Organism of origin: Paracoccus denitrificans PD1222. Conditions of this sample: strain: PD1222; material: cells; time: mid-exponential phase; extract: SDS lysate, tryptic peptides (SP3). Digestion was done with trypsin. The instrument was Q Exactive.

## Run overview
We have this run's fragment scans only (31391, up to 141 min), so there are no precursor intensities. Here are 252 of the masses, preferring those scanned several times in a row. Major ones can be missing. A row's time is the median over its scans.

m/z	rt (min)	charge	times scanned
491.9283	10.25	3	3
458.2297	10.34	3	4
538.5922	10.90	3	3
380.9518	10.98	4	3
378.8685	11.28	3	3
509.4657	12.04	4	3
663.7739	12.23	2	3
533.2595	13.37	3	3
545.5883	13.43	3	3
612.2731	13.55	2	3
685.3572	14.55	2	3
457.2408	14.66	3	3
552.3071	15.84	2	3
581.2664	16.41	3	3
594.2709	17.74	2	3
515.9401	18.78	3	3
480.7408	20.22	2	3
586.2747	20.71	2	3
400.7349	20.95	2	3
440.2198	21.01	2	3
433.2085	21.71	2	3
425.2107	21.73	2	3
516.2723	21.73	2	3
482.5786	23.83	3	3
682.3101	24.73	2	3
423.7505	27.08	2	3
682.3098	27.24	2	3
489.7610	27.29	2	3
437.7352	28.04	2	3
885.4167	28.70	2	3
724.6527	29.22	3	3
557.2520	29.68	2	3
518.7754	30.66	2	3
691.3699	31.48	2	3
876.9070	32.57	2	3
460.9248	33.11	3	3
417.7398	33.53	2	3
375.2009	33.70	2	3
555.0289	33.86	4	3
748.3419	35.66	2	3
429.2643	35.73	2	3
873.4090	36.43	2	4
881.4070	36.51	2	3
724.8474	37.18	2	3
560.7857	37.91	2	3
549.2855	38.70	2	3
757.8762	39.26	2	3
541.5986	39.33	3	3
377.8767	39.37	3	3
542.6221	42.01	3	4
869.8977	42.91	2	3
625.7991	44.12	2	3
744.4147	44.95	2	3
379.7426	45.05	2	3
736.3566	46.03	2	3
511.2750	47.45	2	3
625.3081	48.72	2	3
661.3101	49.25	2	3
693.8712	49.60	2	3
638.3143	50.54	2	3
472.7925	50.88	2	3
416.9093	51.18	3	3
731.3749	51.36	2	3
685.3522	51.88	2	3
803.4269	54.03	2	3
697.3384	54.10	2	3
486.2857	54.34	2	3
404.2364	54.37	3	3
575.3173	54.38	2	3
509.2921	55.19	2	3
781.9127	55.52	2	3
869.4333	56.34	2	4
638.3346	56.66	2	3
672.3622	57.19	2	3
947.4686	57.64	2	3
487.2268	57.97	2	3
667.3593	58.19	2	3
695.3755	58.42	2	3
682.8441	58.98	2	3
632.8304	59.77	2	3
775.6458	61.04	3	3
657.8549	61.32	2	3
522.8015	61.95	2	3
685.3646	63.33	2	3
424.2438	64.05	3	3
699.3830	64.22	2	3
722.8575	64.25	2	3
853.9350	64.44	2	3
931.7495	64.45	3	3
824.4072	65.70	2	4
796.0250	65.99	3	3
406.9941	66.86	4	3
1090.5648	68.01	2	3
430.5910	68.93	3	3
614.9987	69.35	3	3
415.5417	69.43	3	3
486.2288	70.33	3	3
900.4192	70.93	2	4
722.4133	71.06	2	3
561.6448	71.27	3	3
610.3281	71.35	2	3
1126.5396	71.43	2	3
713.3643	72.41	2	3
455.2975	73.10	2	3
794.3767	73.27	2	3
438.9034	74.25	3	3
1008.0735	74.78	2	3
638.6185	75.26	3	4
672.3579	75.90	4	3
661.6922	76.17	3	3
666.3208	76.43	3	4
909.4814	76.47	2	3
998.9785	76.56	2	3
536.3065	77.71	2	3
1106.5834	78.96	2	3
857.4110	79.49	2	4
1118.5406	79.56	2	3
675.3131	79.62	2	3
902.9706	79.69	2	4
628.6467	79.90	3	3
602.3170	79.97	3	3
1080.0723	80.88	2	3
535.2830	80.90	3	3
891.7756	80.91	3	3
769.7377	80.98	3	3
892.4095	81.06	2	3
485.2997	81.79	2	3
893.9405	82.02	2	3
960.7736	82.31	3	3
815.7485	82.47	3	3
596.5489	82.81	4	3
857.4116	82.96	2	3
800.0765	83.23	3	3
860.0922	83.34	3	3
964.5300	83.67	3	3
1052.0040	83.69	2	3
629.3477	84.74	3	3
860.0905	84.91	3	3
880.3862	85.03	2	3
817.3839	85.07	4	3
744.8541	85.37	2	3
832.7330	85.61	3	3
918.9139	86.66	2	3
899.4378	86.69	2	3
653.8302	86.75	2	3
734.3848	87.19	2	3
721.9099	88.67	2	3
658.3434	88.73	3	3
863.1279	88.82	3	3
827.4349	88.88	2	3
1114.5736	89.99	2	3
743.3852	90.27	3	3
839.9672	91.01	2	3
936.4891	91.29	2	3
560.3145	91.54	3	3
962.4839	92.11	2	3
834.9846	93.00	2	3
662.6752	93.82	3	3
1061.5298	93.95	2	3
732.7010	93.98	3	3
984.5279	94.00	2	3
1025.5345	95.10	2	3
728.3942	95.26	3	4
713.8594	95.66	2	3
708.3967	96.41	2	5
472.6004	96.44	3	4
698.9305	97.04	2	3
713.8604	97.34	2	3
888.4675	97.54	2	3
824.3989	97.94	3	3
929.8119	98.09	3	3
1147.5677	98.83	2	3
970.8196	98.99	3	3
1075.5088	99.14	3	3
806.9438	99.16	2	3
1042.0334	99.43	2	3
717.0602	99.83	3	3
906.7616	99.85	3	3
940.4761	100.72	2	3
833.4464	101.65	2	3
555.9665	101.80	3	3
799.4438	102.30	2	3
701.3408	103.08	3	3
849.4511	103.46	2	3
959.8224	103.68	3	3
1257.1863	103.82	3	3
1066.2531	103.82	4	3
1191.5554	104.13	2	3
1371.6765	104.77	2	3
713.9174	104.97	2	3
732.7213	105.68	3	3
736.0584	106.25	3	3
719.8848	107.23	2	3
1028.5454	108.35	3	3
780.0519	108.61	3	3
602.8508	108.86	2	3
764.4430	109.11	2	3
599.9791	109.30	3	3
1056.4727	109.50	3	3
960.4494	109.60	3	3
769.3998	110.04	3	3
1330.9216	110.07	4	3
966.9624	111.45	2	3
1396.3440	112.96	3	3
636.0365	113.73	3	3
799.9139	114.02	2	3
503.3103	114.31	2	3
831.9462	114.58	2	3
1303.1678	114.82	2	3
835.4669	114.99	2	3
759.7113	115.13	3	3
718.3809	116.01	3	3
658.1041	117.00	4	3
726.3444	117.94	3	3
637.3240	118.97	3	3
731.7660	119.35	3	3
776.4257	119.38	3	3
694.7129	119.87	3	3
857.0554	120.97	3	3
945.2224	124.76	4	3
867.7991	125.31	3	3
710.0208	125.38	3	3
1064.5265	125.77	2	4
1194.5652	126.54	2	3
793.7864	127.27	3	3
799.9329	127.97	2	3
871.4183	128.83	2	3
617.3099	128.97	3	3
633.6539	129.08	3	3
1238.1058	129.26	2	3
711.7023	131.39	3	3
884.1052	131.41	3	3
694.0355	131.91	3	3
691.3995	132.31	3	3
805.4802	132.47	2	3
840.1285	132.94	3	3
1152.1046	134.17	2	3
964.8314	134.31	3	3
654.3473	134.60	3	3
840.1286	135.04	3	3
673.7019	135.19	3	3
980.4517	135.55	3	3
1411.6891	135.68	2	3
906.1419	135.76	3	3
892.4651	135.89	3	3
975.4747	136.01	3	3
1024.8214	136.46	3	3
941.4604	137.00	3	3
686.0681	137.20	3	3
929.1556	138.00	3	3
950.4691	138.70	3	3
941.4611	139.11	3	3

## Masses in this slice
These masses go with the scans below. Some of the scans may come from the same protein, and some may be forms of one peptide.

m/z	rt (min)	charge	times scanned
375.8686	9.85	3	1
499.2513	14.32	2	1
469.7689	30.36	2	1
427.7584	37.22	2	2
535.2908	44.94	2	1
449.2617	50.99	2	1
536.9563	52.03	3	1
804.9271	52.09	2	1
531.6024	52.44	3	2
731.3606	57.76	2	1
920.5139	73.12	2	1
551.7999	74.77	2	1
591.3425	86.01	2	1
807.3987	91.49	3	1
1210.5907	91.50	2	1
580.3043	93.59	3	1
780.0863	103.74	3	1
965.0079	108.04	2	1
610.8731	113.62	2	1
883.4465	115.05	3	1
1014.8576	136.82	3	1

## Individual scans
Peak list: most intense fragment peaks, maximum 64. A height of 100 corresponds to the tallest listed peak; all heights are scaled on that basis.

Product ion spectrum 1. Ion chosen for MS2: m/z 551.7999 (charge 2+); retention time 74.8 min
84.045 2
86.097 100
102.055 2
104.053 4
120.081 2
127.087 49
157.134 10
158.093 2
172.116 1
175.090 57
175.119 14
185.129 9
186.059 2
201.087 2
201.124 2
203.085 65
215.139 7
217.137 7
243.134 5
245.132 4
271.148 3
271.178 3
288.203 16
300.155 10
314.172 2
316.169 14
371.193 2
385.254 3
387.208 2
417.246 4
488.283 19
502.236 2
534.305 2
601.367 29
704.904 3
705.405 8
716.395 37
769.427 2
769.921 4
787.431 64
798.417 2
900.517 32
Labelled peaks: y1 at 175.12, y2 at 288.20, y3 at 417.25, y4 at 488.28, y5 at 601.37, y6 at 716.40, y7 at 787.43, y8 at 900.52, b2 at 203.09, b3 at 316.17, b4 at 387.21, b5 at 502.24, y1-17 at 158.09, y2-17 at 271.18, y7-18 at 769.43, a2 at 175.09, internal IA-28 at 157.13, internal IA at 185.13, internal AE at 201.09, internal EL-28 at 215.14, internal MI-28 at 217.14, internal EL at 243.13, internal MI at 245.13, internal IAD at 300.16, internal IAE at 314.17, internal ADIA at 371.19, immonium E-18 at 84.05, immonium L/I at 86.10, immonium E at 102.06, immonium M at 104.05
Sequences that fit: {"AMIADIAELR": "very high, 99%"}
From: Putative transcriptional regulator, Crp/Fnr family (Pden_2478, A1B4X1)

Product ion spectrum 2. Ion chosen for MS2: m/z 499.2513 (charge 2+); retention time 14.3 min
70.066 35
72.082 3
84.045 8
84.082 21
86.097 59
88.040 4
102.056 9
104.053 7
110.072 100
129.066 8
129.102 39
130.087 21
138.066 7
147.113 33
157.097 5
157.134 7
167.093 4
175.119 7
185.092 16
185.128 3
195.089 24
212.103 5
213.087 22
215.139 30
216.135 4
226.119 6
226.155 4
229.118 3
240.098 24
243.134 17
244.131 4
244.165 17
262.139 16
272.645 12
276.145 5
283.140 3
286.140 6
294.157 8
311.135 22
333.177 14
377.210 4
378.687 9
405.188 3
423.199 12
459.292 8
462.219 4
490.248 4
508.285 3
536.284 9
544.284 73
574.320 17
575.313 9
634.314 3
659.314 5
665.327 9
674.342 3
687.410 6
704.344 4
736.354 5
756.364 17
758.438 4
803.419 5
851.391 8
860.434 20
Labelled peaks: y1 at 147.11, y2 at 262.14, y3 at 333.18, y4 at 462.22, y6 at 704.34, y7 at 803.42, y8 at 860.43, b2 at 195.09, b3 at 294.16, b4 at 423.20, b4^2 at 212.10, b5 at 536.28, b6 at 665.33, b7 at 736.35, b8 at 851.39, y1-18 at 129.10, y1-17 at 130.09, y2-18 at 244.13, b3-18 at 276.15, b4-18 at 405.19, a2 at 167.09, a5 at 508.29, parent-18^2 at 490.25, internal GV at 157.10, internal EI-28 at 215.14, internal VE at 229.12, internal EI at 243.13, internal GVE at 286.14, immonium V at 72.08, immonium E-18 at 84.05, immonium K-17 at 84.08, immonium L/I at 86.10, immonium D at 88.04, immonium E at 102.06, immonium H at 110.07
Sequences that fit: {"HGVEIEADK": "very high, 99%"}
From: Putative transcriptional regulator, Crp/Fnr family (Pden_2478, A1B4X1)

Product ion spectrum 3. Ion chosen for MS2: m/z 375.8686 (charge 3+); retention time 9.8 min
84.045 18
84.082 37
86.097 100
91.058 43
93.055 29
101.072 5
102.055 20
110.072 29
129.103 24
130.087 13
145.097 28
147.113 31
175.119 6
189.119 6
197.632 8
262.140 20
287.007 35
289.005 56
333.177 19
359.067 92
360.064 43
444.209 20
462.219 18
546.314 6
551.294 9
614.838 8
Relative to scan 2, this peptide measures about 128.10 Da heavier. Shared peaks include scan 2's y1, y2, y3 and y4. Moved by the same mass: that scan's b4 to 551.29 (b5 here).
Labelled peaks: y1 at 147.11, y2 at 262.14, y3 at 333.18, y4 at 462.22, b5 at 551.29, y1-18 at 129.10, y1-17 at 130.09, y4-18 at 444.21, immonium E-18 at 84.05, immonium K-17 at 84.08, immonium L/I at 86.10, immonium E at 102.06, immonium H at 110.07
Sequences that fit: {"KHGVEIEADK": "very high, 99%"}
From: Putative transcriptional regulator, Crp/Fnr family (Pden_2478, A1B4X1)

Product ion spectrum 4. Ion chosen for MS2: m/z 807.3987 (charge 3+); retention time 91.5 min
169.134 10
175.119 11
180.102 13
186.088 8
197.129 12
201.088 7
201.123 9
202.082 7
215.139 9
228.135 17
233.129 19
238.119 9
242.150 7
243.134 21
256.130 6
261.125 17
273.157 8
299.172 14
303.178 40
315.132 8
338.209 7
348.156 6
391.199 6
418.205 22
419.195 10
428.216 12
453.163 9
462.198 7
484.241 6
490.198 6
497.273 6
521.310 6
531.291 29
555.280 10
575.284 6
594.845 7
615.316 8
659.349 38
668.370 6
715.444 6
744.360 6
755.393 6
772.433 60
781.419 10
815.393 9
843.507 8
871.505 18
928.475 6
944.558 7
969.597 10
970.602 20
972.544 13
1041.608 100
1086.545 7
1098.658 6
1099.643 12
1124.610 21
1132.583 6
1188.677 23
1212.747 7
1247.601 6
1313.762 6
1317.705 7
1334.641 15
Labelled peaks: y1 at 175.12, y3 at 303.18, y4 at 418.21, y5 at 531.29, y6 at 659.35, y7 at 772.43, y8 at 871.51, y9 at 972.54, y10 at 1132.58, y11 at 1247.60, y12 at 1334.64, b3 at 256.13, b4 at 419.20, b6 at 615.32, b11 at 1086.55, y15-18^2 at 815.39, b3-18 at 238.12, a3 at 228.14, a4 at 391.20, internal PVSAE at 484.24, internal PVSAEA at 555.28
Sequences that fit: {"GTPYPVSAEAISDC(cam)TVLQIDGAR": "very high, 99%"}
From: Putative transcriptional regulator, Crp/Fnr family (Pden_2478, A1B4X1)

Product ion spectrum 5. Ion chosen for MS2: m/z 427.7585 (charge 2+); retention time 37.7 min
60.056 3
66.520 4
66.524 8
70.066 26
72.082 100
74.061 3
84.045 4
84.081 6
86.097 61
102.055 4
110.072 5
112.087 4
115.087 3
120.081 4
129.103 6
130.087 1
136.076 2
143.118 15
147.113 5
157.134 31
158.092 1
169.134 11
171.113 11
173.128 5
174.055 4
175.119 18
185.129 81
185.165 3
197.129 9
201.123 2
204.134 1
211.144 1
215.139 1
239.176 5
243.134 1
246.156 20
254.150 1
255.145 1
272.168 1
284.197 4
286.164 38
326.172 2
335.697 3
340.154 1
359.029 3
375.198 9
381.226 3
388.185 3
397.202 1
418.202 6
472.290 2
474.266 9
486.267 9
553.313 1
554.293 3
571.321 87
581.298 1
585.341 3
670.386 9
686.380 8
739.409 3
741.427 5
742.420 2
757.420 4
Labelled peaks: y1 at 175.12, y2 at 246.16, y3 at 375.20, y4 at 474.27, y5 at 571.32, y5^2 at 286.16, y6 at 670.39, y6^2 at 335.70, y7 at 741.43, b2 at 185.13, b3 at 284.20, y1-17 at 158.09, y5-18 at 553.31, y5-17 at 554.29, a2 at 157.13, internal AV-28 at 143.12, internal VP-28 at 169.13, internal AV at 171.11, internal VP at 197.13, internal PVE at 326.17, immonium P at 70.07, immonium V at 72.08, immonium E-18 at 84.05, immonium L/I at 86.10, immonium E at 102.06, immonium R-17 at 112.09
Sequences that fit: {"LAVPVEAR": "very high, 99%"}
From: Rhodanese domain protein (Pden_0523, A1AZE1)

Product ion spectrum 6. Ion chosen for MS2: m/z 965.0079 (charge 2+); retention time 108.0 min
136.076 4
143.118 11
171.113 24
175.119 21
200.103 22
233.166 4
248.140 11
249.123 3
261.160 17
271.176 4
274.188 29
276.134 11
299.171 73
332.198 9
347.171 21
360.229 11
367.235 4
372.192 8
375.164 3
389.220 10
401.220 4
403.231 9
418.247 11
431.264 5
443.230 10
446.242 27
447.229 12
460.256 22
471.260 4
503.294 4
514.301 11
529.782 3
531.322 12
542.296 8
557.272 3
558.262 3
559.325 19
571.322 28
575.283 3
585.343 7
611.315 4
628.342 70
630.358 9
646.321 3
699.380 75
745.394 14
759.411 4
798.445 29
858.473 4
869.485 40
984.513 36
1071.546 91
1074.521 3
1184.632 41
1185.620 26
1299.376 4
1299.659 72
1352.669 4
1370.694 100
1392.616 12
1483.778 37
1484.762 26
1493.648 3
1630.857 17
Labelled peaks: y1 at 175.12, y2 at 274.19, y3 at 403.23, y5 at 571.32, y6 at 628.34, y7 at 699.38, y8 at 798.45, y9 at 869.49, y10 at 984.51, y11 at 1071.55, y12 at 1184.63, y13 at 1299.66, y14 at 1370.69, y15 at 1483.78, y16 at 1630.86, b2 at 171.11, b3 at 299.17, b4 at 446.24, b5 at 559.33, b6 at 630.36, b7 at 745.39, b8 at 858.47, y6-17 at 611.32, b5-17 at 542.30, a2 at 143.12, a3 at 271.18, a4 at 418.25, internal AQ at 200.10, internal FL-28 at 233.17, internal QF-28 at 248.14, internal FL at 261.16, internal QF at 276.13, internal FLA at 332.20, internal AQF at 347.17, internal QFL at 389.22, internal AQFL at 460.26
Sequences that fit: {"VAQFLADLSDAVAGPAEVR": "very high, 99%"}
From: Putative transcriptional regulator, Crp/Fnr family (Pden_2478, A1B4X1)

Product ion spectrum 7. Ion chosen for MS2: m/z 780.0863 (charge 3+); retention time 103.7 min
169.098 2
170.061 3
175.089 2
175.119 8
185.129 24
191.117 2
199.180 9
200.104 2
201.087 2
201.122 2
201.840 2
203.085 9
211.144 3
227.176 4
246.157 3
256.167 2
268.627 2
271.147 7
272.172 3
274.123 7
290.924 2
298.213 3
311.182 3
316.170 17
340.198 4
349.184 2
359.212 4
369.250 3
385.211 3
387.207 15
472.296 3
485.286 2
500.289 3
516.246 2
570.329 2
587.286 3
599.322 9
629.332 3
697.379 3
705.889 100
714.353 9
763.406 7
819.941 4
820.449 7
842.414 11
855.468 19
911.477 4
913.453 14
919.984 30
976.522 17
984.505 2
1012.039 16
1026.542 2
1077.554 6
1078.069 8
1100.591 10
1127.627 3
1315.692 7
Labelled peaks: y1 at 175.12, y3 at 349.18, y10 at 1100.59, y13^2 at 705.89, y14^2 at 763.41, y15^2 at 819.94, y16^2 at 855.47, y17^2 at 919.98, y18^2 at 976.52, y19^2 at 1012.04, y20^2 at 1077.55, b2 at 185.13, b3 at 316.17, b4 at 387.21, b5 at 500.29, b6 at 629.33, y13-17^2 at 697.38, y17-17^2 at 911.48, a4 at 359.21, a5 at 472.30, internal AM-28 at 175.09, internal LL-28 at 199.18, internal EA at 201.09, internal AM at 203.09, internal PL at 211.14, internal LL at 227.18, internal AMA at 274.12, internal PGR at 311.18, internal ALEA at 385.21, y15^2+i at 820.45
Sequences that fit: {"LAMALEALDPGRPLLVEAESSR": "very high, 99%"}
From: Rhodanese domain protein (Pden_0523, A1AZE1)

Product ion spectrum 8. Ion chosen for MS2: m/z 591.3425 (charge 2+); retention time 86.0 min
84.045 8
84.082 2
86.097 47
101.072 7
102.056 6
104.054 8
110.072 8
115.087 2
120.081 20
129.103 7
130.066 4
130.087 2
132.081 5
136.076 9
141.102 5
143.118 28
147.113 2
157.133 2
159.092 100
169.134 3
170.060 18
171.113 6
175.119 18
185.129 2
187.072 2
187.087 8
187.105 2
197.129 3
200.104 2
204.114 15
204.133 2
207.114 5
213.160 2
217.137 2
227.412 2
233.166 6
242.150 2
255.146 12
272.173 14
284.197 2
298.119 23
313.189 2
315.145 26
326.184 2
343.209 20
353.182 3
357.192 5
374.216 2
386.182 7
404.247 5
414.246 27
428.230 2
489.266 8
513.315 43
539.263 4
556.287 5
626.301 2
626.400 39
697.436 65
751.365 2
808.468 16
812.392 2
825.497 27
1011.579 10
Labelled peaks: y1 at 175.12, y2 at 272.17, y3 at 343.21, y4 at 414.25, y5 at 513.32, y6 at 626.40, y7 at 697.44, y8 at 825.50, y9 at 1011.58, b2 at 171.11, b3 at 357.19, b5 at 556.29, y2-17 at 255.15, y3-17 at 326.18, y8-17 at 808.47, b5-17 at 539.26, a2 at 143.12, internal AI-28 at 157.13, internal AI at 185.13, internal QA at 200.10, internal IV at 213.16, internal VAA at 242.15, internal AIV at 284.20, internal QAI at 313.19, internal WQ at 315.15, internal WQA at 386.18, internal IWQ at 428.23, immonium Q-17 at 84.05, immonium L/I at 86.10, immonium Q at 101.07, immonium W at 159.09
Sequences that fit: {"GIWQAIVAAPR": "very high, 99%"}
From: Rhodanese domain protein (Pden_0523, A1AZE1)

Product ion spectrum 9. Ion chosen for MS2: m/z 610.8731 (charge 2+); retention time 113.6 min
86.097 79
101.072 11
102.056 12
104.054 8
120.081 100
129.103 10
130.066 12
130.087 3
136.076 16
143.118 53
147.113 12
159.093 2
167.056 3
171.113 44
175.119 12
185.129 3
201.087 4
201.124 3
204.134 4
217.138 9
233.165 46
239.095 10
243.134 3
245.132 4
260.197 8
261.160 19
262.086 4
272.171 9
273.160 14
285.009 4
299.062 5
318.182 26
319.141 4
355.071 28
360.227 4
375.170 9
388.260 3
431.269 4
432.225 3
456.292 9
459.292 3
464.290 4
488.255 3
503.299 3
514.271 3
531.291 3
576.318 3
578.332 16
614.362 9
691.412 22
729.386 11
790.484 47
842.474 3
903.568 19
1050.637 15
Labelled peaks: y1 at 147.11, y2 at 260.20, y4 at 464.29, y5 at 578.33, y6 at 691.41, y7 at 790.48, y8 at 903.57, y9 at 1050.64, b2 at 171.11, b3 at 318.18, b4 at 431.27, y1-18 at 129.10, y1-17 at 130.09, a2 at 143.12, internal FI-28 at 233.17, internal FI at 261.16, internal NGF at 319.14, internal VFI at 360.23, internal LNGF at 432.23, immonium L/I at 86.10, immonium F at 120.08
Sequences that fit: {"AVFIVLNGFIK": "very high, 99%"}
From: Putative transcriptional regulator, Crp/Fnr family (Pden_2478, A1B4X1)

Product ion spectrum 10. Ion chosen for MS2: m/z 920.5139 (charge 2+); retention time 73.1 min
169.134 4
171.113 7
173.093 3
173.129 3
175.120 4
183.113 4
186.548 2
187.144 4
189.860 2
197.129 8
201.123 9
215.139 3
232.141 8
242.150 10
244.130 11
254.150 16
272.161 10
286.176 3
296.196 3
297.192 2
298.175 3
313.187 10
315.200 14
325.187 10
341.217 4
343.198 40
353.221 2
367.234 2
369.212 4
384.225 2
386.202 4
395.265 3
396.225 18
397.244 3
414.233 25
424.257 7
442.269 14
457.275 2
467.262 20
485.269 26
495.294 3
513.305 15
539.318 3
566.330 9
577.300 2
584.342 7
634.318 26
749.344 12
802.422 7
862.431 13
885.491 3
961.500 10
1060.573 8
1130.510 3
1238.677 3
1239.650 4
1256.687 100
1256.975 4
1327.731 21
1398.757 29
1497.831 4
Labelled peaks: y6 at 577.30, y7 at 634.32, y8 at 749.34, y9 at 862.43, y10 at 961.50, y11 at 1060.57, y13 at 1256.69, y14 at 1327.73, y15 at 1398.76, y16 at 1497.83, b2 at 201.12, b3 at 272.16, b4 at 343.20, b5 at 442.27, b6 at 513.31, b7 at 584.34, y13-18 at 1238.68, y13-17 at 1239.65, b2-18 at 183.11, b3-18 at 254.15, b4-18 at 325.19, b5-18 at 424.26, b6-18 at 495.29, b7-18 at 566.33, a2 at 173.13, internal PV-28 at 169.13, internal AV at 171.11, internal TA at 173.09, internal PV at 197.13, internal AAV at 242.15, internal TAA at 244.13, internal PVV at 296.20, internal AAVA at 313.19, internal APVV at 367.23, internal PVVV at 395.27
Sequences that fit: {"VTAAVAAPVVVLDGNTGSAK": "very high, 99%"}
From: Rhodanese domain protein (Pden_0523, A1AZE1)

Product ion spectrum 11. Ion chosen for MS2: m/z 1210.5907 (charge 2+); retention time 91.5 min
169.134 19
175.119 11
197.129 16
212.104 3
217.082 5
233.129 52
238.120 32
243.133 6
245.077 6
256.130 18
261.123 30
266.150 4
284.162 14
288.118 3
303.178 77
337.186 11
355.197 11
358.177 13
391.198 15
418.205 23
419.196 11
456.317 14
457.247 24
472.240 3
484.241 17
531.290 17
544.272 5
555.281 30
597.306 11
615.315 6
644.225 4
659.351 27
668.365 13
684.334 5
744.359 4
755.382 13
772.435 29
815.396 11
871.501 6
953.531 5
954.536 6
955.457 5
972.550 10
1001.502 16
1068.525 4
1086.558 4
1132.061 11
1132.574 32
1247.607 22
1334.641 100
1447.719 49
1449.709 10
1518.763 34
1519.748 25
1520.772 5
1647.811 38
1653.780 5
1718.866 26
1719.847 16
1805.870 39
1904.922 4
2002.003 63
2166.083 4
The same neutral mass as scan 4, in a different charge state and at about the same time. Shared peaks include that scan's y5, y6, y7, y8, y9, y10, y11 and y12.
Labelled peaks: y1 at 175.12, y3 at 303.18, y4 at 418.21, y5 at 531.29, y6 at 659.35, y7 at 772.44, y8 at 871.50, y9 at 972.55, y10 at 1132.57, y11 at 1247.61, y12 at 1334.64, y13 at 1447.72, y14 at 1518.76, y15 at 1647.81, y17 at 1805.87, y19 at 2002.00, y19^2 at 1001.50, b3 at 256.13, b4 at 419.20, b6 at 615.32, b11 at 1086.56, y9-18 at 954.54, y15-18^2 at 815.40, b3-18 at 238.12, b6-18 at 597.31, b7-18 at 684.33, b8-18 at 755.38, b10-18 at 955.46, a4 at 391.20, internal PV-28 at 169.13, internal PV at 197.13, internal PY-28 at 233.13, internal PY at 261.12, internal PVS-18 at 266.15, internal PVS at 284.16, internal SAE at 288.12, internal PVSA at 355.20, internal PYP at 358.18, internal PYPV at 457.25, internal PVSAE at 484.24, internal PVSAEA at 555.28
Sequences that fit: {"GTPYPVSAEAISDC(cam)TVLQIDGAR": "very high, 99%"}
From: Putative transcriptional regulator, Crp/Fnr family (Pden_2478, A1B4X1)

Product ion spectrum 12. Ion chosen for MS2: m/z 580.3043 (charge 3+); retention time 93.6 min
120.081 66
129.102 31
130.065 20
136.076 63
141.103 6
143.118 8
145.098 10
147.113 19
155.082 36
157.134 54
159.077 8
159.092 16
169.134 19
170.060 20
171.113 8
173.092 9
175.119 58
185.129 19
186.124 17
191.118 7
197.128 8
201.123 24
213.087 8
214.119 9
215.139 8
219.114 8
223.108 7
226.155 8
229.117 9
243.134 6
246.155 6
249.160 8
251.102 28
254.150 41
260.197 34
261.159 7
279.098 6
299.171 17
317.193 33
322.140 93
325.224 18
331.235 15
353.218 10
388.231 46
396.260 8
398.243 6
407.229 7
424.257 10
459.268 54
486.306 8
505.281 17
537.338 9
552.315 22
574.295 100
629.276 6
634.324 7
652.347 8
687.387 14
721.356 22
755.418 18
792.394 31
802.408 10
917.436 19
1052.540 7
Labelled peaks: y1 at 175.12, y2 at 246.16, y3 at 317.19, y4 at 388.23, y5 at 459.27, y6 at 574.30, y7 at 687.39, y8 at 802.41, y9 at 917.44, b2 at 155.08, b3 at 254.15, b4 at 353.22, b5 at 424.26, b6 at 537.34, a3 at 226.16, a4 at 325.22, a5 at 396.26, internal AAA at 214.12
Sequences that fit: {"GPVVALDGLDDLDAAAAR": "very high, 99%"}
From: Rhodanese domain protein (Pden_0523, A1AZE1)
Probable co-eluting peptide: AINVLYDGVASEMNLK, 3+, precursor 579.63. Ions: y1 at 147.11, b2 at 185.13, y2 at 260.20, b3 at 299.17, b4 at 398.24, y4 at 505.28, y5 at 634.32, y6 at 721.36, y7 at 792.39

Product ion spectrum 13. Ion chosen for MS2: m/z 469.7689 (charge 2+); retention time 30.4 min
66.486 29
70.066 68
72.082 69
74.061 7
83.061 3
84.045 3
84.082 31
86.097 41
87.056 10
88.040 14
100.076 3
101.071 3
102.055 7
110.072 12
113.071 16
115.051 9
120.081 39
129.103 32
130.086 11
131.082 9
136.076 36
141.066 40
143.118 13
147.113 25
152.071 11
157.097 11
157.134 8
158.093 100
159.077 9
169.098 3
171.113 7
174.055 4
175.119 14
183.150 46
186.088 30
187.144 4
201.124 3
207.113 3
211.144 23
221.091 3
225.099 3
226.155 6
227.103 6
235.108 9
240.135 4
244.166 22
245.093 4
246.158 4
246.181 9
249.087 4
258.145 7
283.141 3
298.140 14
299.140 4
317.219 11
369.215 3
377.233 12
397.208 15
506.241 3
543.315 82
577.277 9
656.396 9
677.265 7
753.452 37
Labelled peaks: y1 at 147.11, y2 at 246.18, y3 at 317.22, y5 at 543.32, y6 at 656.40, y7 at 753.45, y7^2 at 377.23, b2 at 186.09, b3 at 283.14, y1-18 at 129.10, y1-17 at 130.09, a1 at 87.06, a2 at 158.09, internal AV-28 at 143.12, internal AP at 169.10, internal AV at 171.11, internal PL-28 at 183.15, internal PL at 211.14, internal PE at 227.10, internal PEA at 298.14, internal PEAV at 397.21, immonium P at 70.07, immonium V at 72.08, immonium E-18 at 84.05, immonium K-17 at 84.08, immonium L/I at 86.10, immonium E at 102.06
Sequences that fit: {"NAPLPEAVK": "very high, 99%"}
From: Putative transcriptional regulator, Crp/Fnr family (Pden_2478, A1B4X1)

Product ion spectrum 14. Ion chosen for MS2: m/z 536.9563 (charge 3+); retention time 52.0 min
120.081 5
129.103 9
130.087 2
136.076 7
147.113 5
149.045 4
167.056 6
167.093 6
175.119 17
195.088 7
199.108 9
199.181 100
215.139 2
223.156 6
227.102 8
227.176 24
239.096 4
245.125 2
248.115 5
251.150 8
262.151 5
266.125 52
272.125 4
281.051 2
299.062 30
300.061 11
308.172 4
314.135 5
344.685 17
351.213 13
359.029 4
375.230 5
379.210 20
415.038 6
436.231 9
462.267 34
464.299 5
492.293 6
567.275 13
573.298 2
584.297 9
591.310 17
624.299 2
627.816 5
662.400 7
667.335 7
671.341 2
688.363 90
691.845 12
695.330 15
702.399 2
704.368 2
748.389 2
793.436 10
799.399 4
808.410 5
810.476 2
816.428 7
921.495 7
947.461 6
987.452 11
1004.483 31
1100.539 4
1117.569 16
Labelled peaks: y1 at 175.12, y2 at 262.15, y4 at 462.27, y5 at 591.31, y6 at 688.36, y6^2 at 344.69, y7 at 816.43, y8 at 947.46, y9 at 1004.48, y10 at 1117.57, y11^2 at 627.82, y13^2 at 691.85, y14^2 at 748.39, b2 at 227.18, b5 at 492.29, b7 at 662.40, b8 at 793.44, b9 at 921.50, y2-17 at 245.13, y5-18 at 573.30, y6-17 at 671.34, y7-17 at 799.40, y9-17 at 987.45, y10-17 at 1100.54, a2 at 199.18, a5 at 464.30, internal GH-28 at 167.09, internal GH at 195.09, internal PE-28 at 199.11, internal HL-28 at 223.16, internal PE at 227.10, internal HL at 251.15, internal AGH at 266.13, internal GHL at 308.17, internal PES at 314.14, internal IAGH at 379.21
Sequences that fit: {"LIAGHLGMQPESLSR": "very high, 99%"}
From: Putative transcriptional regulator, Crp/Fnr family (Pden_2478, A1B4X1)

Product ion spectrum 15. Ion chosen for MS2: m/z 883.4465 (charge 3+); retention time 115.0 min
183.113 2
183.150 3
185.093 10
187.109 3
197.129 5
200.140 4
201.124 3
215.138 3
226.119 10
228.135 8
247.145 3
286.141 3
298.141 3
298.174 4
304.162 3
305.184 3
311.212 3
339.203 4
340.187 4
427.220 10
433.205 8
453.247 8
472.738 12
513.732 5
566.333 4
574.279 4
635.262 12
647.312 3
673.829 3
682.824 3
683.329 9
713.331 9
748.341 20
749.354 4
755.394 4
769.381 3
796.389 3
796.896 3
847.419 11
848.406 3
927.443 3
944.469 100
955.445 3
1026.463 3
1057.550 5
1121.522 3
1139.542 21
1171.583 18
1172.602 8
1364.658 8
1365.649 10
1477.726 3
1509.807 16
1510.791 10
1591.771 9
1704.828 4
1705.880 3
Labelled peaks: y2 at 304.16, y3 at 433.21, y5 at 635.26, y6 at 748.34, y7 at 847.42, y8 at 944.47, y8^2 at 472.74, y9 at 1057.55, y10 at 1171.58, y14 at 1509.81, y14^2 at 755.39, b2 at 185.09, b3 at 298.17, b4 at 427.22, b5 at 574.28, b9 at 1026.46, b9^2 at 513.73, b10 at 1139.54, b12^2 at 647.31, b13 at 1364.66, b13^2 at 682.82, b14 at 1477.73, b15 at 1591.77, b15^2 at 796.39, b16 at 1704.83, y8-17 at 927.44, b10-18 at 1121.52, b13-18^2 at 673.83, internal LS-18 at 183.11, internal PV at 197.13, internal IN-28 at 200.14, internal LS at 201.12, internal PGA at 226.12, internal IN at 228.14, internal LPGA at 339.20, internal PLE at 340.19, internal PGAIN at 453.25, internal PGAINL at 566.33, b15^2+i at 796.90
Sequences that fit: {"SPLEFAEDHLPGAINLPVLSDEER": "very high, 99%"}
From: Rhodanese domain protein (Pden_0523, A1AZE1)

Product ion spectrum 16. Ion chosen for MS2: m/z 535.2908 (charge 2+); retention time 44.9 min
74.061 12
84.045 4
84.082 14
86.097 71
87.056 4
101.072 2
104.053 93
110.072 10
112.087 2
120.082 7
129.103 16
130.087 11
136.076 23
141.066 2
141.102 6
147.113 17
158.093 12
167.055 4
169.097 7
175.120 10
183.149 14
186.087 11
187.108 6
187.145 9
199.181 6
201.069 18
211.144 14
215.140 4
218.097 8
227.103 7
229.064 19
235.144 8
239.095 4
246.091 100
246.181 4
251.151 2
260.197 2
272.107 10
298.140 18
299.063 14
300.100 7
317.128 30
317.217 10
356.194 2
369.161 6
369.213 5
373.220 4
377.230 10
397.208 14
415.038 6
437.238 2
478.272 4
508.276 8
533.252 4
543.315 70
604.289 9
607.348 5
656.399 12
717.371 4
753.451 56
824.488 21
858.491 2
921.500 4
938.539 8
Against scan 13, this peptide measures about 131.04 Da heavier. Shared peaks include that scan's y1, y2, y3, y5, y6, y7 and y7^2. Moved by the same mass: scan 13's b2 to 317.13 (b3 here).
Labelled peaks: y1 at 147.11, y2 at 246.18, y3 at 317.22, y5 at 543.32, y6 at 656.40, y7 at 753.45, y7^2 at 377.23, y8 at 824.49, y9 at 938.54, b2 at 246.09, b3 at 317.13, y1-18 at 129.10, y1-17 at 130.09, y9-17 at 921.50, b2-17 at 229.06, b3-17 at 300.10, a2 at 218.10, internal AP-28 at 141.10, internal NA-28 at 158.09, internal AP at 169.10, internal PL-28 at 183.15, internal NA at 186.09, internal PL at 211.14, internal PE at 227.10, internal PEA at 298.14, internal PEAV at 397.21, internal PLPE at 437.24, internal PLPEA at 508.28, internal PLPEAV at 607.35, immonium E-18 at 84.05, immonium K-17 at 84.08, immonium L/I at 86.10, immonium N at 87.06, immonium M at 104.05
Sequences that fit: {"MNAPLPEAVK": "very high, 99%"}
From: Putative transcriptional regulator, Crp/Fnr family (Pden_2478, A1B4X1)

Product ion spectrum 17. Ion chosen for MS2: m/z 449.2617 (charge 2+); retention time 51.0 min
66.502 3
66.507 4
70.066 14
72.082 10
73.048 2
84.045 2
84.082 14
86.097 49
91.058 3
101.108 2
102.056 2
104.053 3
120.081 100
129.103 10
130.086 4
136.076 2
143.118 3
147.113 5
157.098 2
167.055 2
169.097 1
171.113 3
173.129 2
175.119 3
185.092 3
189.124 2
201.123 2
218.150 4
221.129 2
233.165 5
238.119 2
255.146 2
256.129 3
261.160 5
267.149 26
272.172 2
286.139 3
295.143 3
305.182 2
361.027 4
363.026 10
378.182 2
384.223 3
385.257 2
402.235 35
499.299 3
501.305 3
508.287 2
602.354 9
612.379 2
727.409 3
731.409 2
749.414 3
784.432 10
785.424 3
Labelled peaks: y1 at 175.12, y2 at 272.17, y3 at 385.26, y4 at 499.30, y5 at 612.38, y6 at 727.41, y7 at 784.43, b2 at 171.11, b3 at 286.14, y2-17 at 255.15, a2 at 143.12, immonium P at 70.07, immonium L/I at 86.10
Sequences that fit: {"IGDLNLPR": "very high, 99%"}
From: Rhodanese domain protein (Pden_0523, A1AZE1)

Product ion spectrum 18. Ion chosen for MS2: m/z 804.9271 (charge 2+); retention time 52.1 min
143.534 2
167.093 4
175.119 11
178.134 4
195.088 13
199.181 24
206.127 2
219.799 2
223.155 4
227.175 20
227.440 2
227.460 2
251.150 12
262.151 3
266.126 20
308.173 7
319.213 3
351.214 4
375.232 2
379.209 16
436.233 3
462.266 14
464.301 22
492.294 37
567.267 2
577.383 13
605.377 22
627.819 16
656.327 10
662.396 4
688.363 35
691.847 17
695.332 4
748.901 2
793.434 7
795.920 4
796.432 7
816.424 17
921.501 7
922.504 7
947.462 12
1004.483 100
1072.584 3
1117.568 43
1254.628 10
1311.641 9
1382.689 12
The same neutral mass as scan 14, in a different charge state and at about the same time. Recurring here: scan 14's y4, y6, y7, y8, y9, y10, y11^2 and y13^2.
Labelled peaks: y1 at 175.12, y2 at 262.15, y3 at 375.23, y4 at 462.27, y6 at 688.36, y7 at 816.42, y8 at 947.46, y9 at 1004.48, y10 at 1117.57, y11 at 1254.63, y11^2 at 627.82, y12 at 1311.64, y12^2 at 656.33, y13 at 1382.69, y13^2 at 691.85, b2 at 227.18, b5 at 492.29, b6 at 605.38, b7 at 662.40, b8 at 793.43, b9 at 921.50, a2 at 199.18, a5 at 464.30, a6 at 577.38, parent-18^2 at 795.92, internal GH-28 at 167.09, internal GH at 195.09, internal HL-28 at 223.16, internal HL at 251.15, internal AGH at 266.13, internal GHL at 308.17, internal IAGH at 379.21, b9+i at 922.50
Sequences that fit: {"LIAGHLGMQPESLSR": "very high, 99%"}
From: Putative transcriptional regulator, Crp/Fnr family (Pden_2478, A1B4X1)

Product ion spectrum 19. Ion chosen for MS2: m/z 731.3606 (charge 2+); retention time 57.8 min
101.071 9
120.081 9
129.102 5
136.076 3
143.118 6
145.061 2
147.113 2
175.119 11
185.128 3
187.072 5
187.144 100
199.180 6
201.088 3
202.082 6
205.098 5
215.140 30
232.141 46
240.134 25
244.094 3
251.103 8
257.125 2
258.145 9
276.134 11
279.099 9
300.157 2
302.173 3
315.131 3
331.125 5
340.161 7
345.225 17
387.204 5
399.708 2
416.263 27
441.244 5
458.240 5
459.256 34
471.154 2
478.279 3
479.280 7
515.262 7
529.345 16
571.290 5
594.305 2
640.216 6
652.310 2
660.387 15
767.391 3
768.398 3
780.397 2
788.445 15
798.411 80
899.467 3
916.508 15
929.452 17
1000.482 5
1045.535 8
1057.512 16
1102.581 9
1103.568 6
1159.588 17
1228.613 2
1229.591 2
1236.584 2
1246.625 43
Labelled peaks: y1 at 147.11, y4 at 459.26, y8 at 798.41, y8^2 at 399.71, y9 at 929.45, y10 at 1000.48, y11 at 1057.51, b2 at 145.06, b3 at 258.15, y1-18 at 129.10, y4-18 at 441.24, y8-18 at 780.40, b3-18 at 240.13, b4-18 at 387.20, b6-18 at 515.26, internal FGA at 276.13, internal PGGQ at 340.16, immonium Q at 101.07, immonium F at 120.08
Sequences that fit: {"GSLFGAMPGGQPSQK": "very high, 99%"}
From: Rhodanese domain protein (Pden_0523, A1AZE1)

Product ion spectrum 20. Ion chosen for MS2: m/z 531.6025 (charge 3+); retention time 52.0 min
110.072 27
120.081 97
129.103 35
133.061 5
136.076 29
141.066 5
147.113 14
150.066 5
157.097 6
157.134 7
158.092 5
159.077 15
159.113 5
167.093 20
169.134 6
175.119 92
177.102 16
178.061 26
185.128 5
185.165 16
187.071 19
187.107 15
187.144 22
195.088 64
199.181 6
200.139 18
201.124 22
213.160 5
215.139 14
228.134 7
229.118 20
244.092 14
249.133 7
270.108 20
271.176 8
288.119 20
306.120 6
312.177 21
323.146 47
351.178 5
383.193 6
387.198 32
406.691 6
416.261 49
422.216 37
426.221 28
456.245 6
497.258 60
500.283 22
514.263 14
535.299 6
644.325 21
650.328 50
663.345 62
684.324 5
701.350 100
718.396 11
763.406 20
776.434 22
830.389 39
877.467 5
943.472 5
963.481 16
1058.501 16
Labelled peaks: y1 at 175.12, y2 at 312.18, y3 at 426.22, y4 at 497.26, y4^2 at 249.13, y5 at 644.33, y6 at 701.35, y6^2 at 351.18, y7 at 830.39, y8 at 943.47, y9 at 1058.50, b2 at 195.09, b3 at 323.15, b4 at 422.22, b5 at 535.30, b6 at 650.33, b7 at 763.41, y1-17 at 158.09, y6-17 at 684.32, y7-18^2 at 406.69, b3-17 at 306.12, a2 at 167.09, internal VI-28 at 185.17, internal QV-28 at 200.14, internal ID-28 at 201.12, internal VI at 213.16, internal QV at 228.13, internal ID at 229.12, internal QVID at 456.25, immonium H at 110.07, immonium F at 120.08
Sequences that fit: {"GHQVIDLEGFANHR": "very high, 99%"}
From: Rhodanese domain protein (Pden_0523, A1AZE1)
Probable co-eluting peptide: DATLYIPDR, 2+, precursor 532.27. Ions: b2 at 187.07, b3 at 288.12, y3 at 387.20, y4 at 500.28, y5 at 663.35, y6 at 776.43

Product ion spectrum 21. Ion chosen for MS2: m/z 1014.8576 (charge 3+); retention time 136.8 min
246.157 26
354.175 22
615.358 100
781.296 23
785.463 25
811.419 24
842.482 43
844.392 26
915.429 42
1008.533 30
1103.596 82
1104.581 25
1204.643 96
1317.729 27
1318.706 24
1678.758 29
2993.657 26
Labelled peaks: y2 at 246.16, y6 at 615.36, y8 at 785.46, y9 at 842.48, y12 at 1103.60, y13 at 1204.64, y14 at 1317.73, b9 at 844.39, b10 at 915.43, internal PQGA at 354.18
Sequences that fit: {"VALADDGMAAIPQGAAC(cam)LITGGFGGIGQAIAR": "high, 90%"}
From: Beta-ketoacyl synthase (Pden_0836, A1B0A4)

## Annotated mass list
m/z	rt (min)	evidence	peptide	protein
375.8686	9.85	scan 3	KHGVEIEADK	Putative transcriptional regulator, Crp/Fnr family (A1B4X1)
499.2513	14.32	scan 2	HGVEIEADK	Putative transcriptional regulator, Crp/Fnr family (A1B4X1)
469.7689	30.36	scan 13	NAPLPEAVK	Putative transcriptional regulator, Crp/Fnr family (A1B4X1)
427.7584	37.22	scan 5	LAVPVEAR	Rhodanese domain protein (A1AZE1)
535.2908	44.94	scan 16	MNAPLPEAVK	Putative transcriptional regulator, Crp/Fnr family (A1B4X1)
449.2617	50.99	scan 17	IGDLNLPR	Rhodanese domain protein (A1AZE1)
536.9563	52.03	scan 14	LIAGHLGMQPESLSR	Putative transcriptional regulator, Crp/Fnr family (A1B4X1)
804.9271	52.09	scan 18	LIAGHLGMQPESLSR	Putative transcriptional regulator, Crp/Fnr family (A1B4X1)
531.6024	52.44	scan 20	GHQVIDLEGFANHR	Rhodanese domain protein (A1AZE1)
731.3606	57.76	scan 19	GSLFGAMPGGQPSQK	Rhodanese domain protein (A1AZE1)
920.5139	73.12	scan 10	VTAAVAAPVVVLDGNTGSAK	Rhodanese domain protein (A1AZE1)
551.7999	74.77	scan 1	AMIADIAELR	Putative transcriptional regulator, Crp/Fnr family (A1B4X1)
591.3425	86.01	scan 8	GIWQAIVAAPR	Rhodanese domain protein (A1AZE1)
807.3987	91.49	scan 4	GTPYPVSAEAISDC(cam)TVLQIDGAR	Putative transcriptional regulator, Crp/Fnr family (A1B4X1)
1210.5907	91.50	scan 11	GTPYPVSAEAISDC(cam)TVLQIDGAR	Putative transcriptional regulator, Crp/Fnr family (A1B4X1)
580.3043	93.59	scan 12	GPVVALDGLDDLDAAAAR	Rhodanese domain protein (A1AZE1)
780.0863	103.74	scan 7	LAMALEALDPGRPLLVEAESSR	Rhodanese domain protein (A1AZE1)
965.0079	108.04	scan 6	VAQFLADLSDAVAGPAEVR	Putative transcriptional regulator, Crp/Fnr family (A1B4X1)
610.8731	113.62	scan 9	AVFIVLNGFIK	Putative transcriptional regulator, Crp/Fnr family (A1B4X1)
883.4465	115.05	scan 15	SPLEFAEDHLPGAINLPVLSDEER	Rhodanese domain protein (A1AZE1)
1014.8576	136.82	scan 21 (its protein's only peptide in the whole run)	VALADDGMAAIPQGAAC(cam)LITGGFGGIGQAIAR	Beta-ketoacyl synthase (A1B0A4) (rests on one peptide)

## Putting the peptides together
- Scans 1, 2, 3, 4, 6, 9, 11, 13, 14, 16 and 18: 9 peptides of Putative transcriptional regulator, Crp/Fnr family (Pden_2478, A1B4X1). These scans cover residues 26-35, 75-85, 115-137, 179-197, 204-218 and 225-244 of its 249 residues.
- Scans 5, 7, 8, 10, 12, 15, 17, 19 and 20: 9 peptides of Rhodanese domain protein (Pden_0523, A1AZE1). These scans cover residues 24-47, 134-153, 164-192, 198-238, 241-248 and 322-339 of its 365 residues.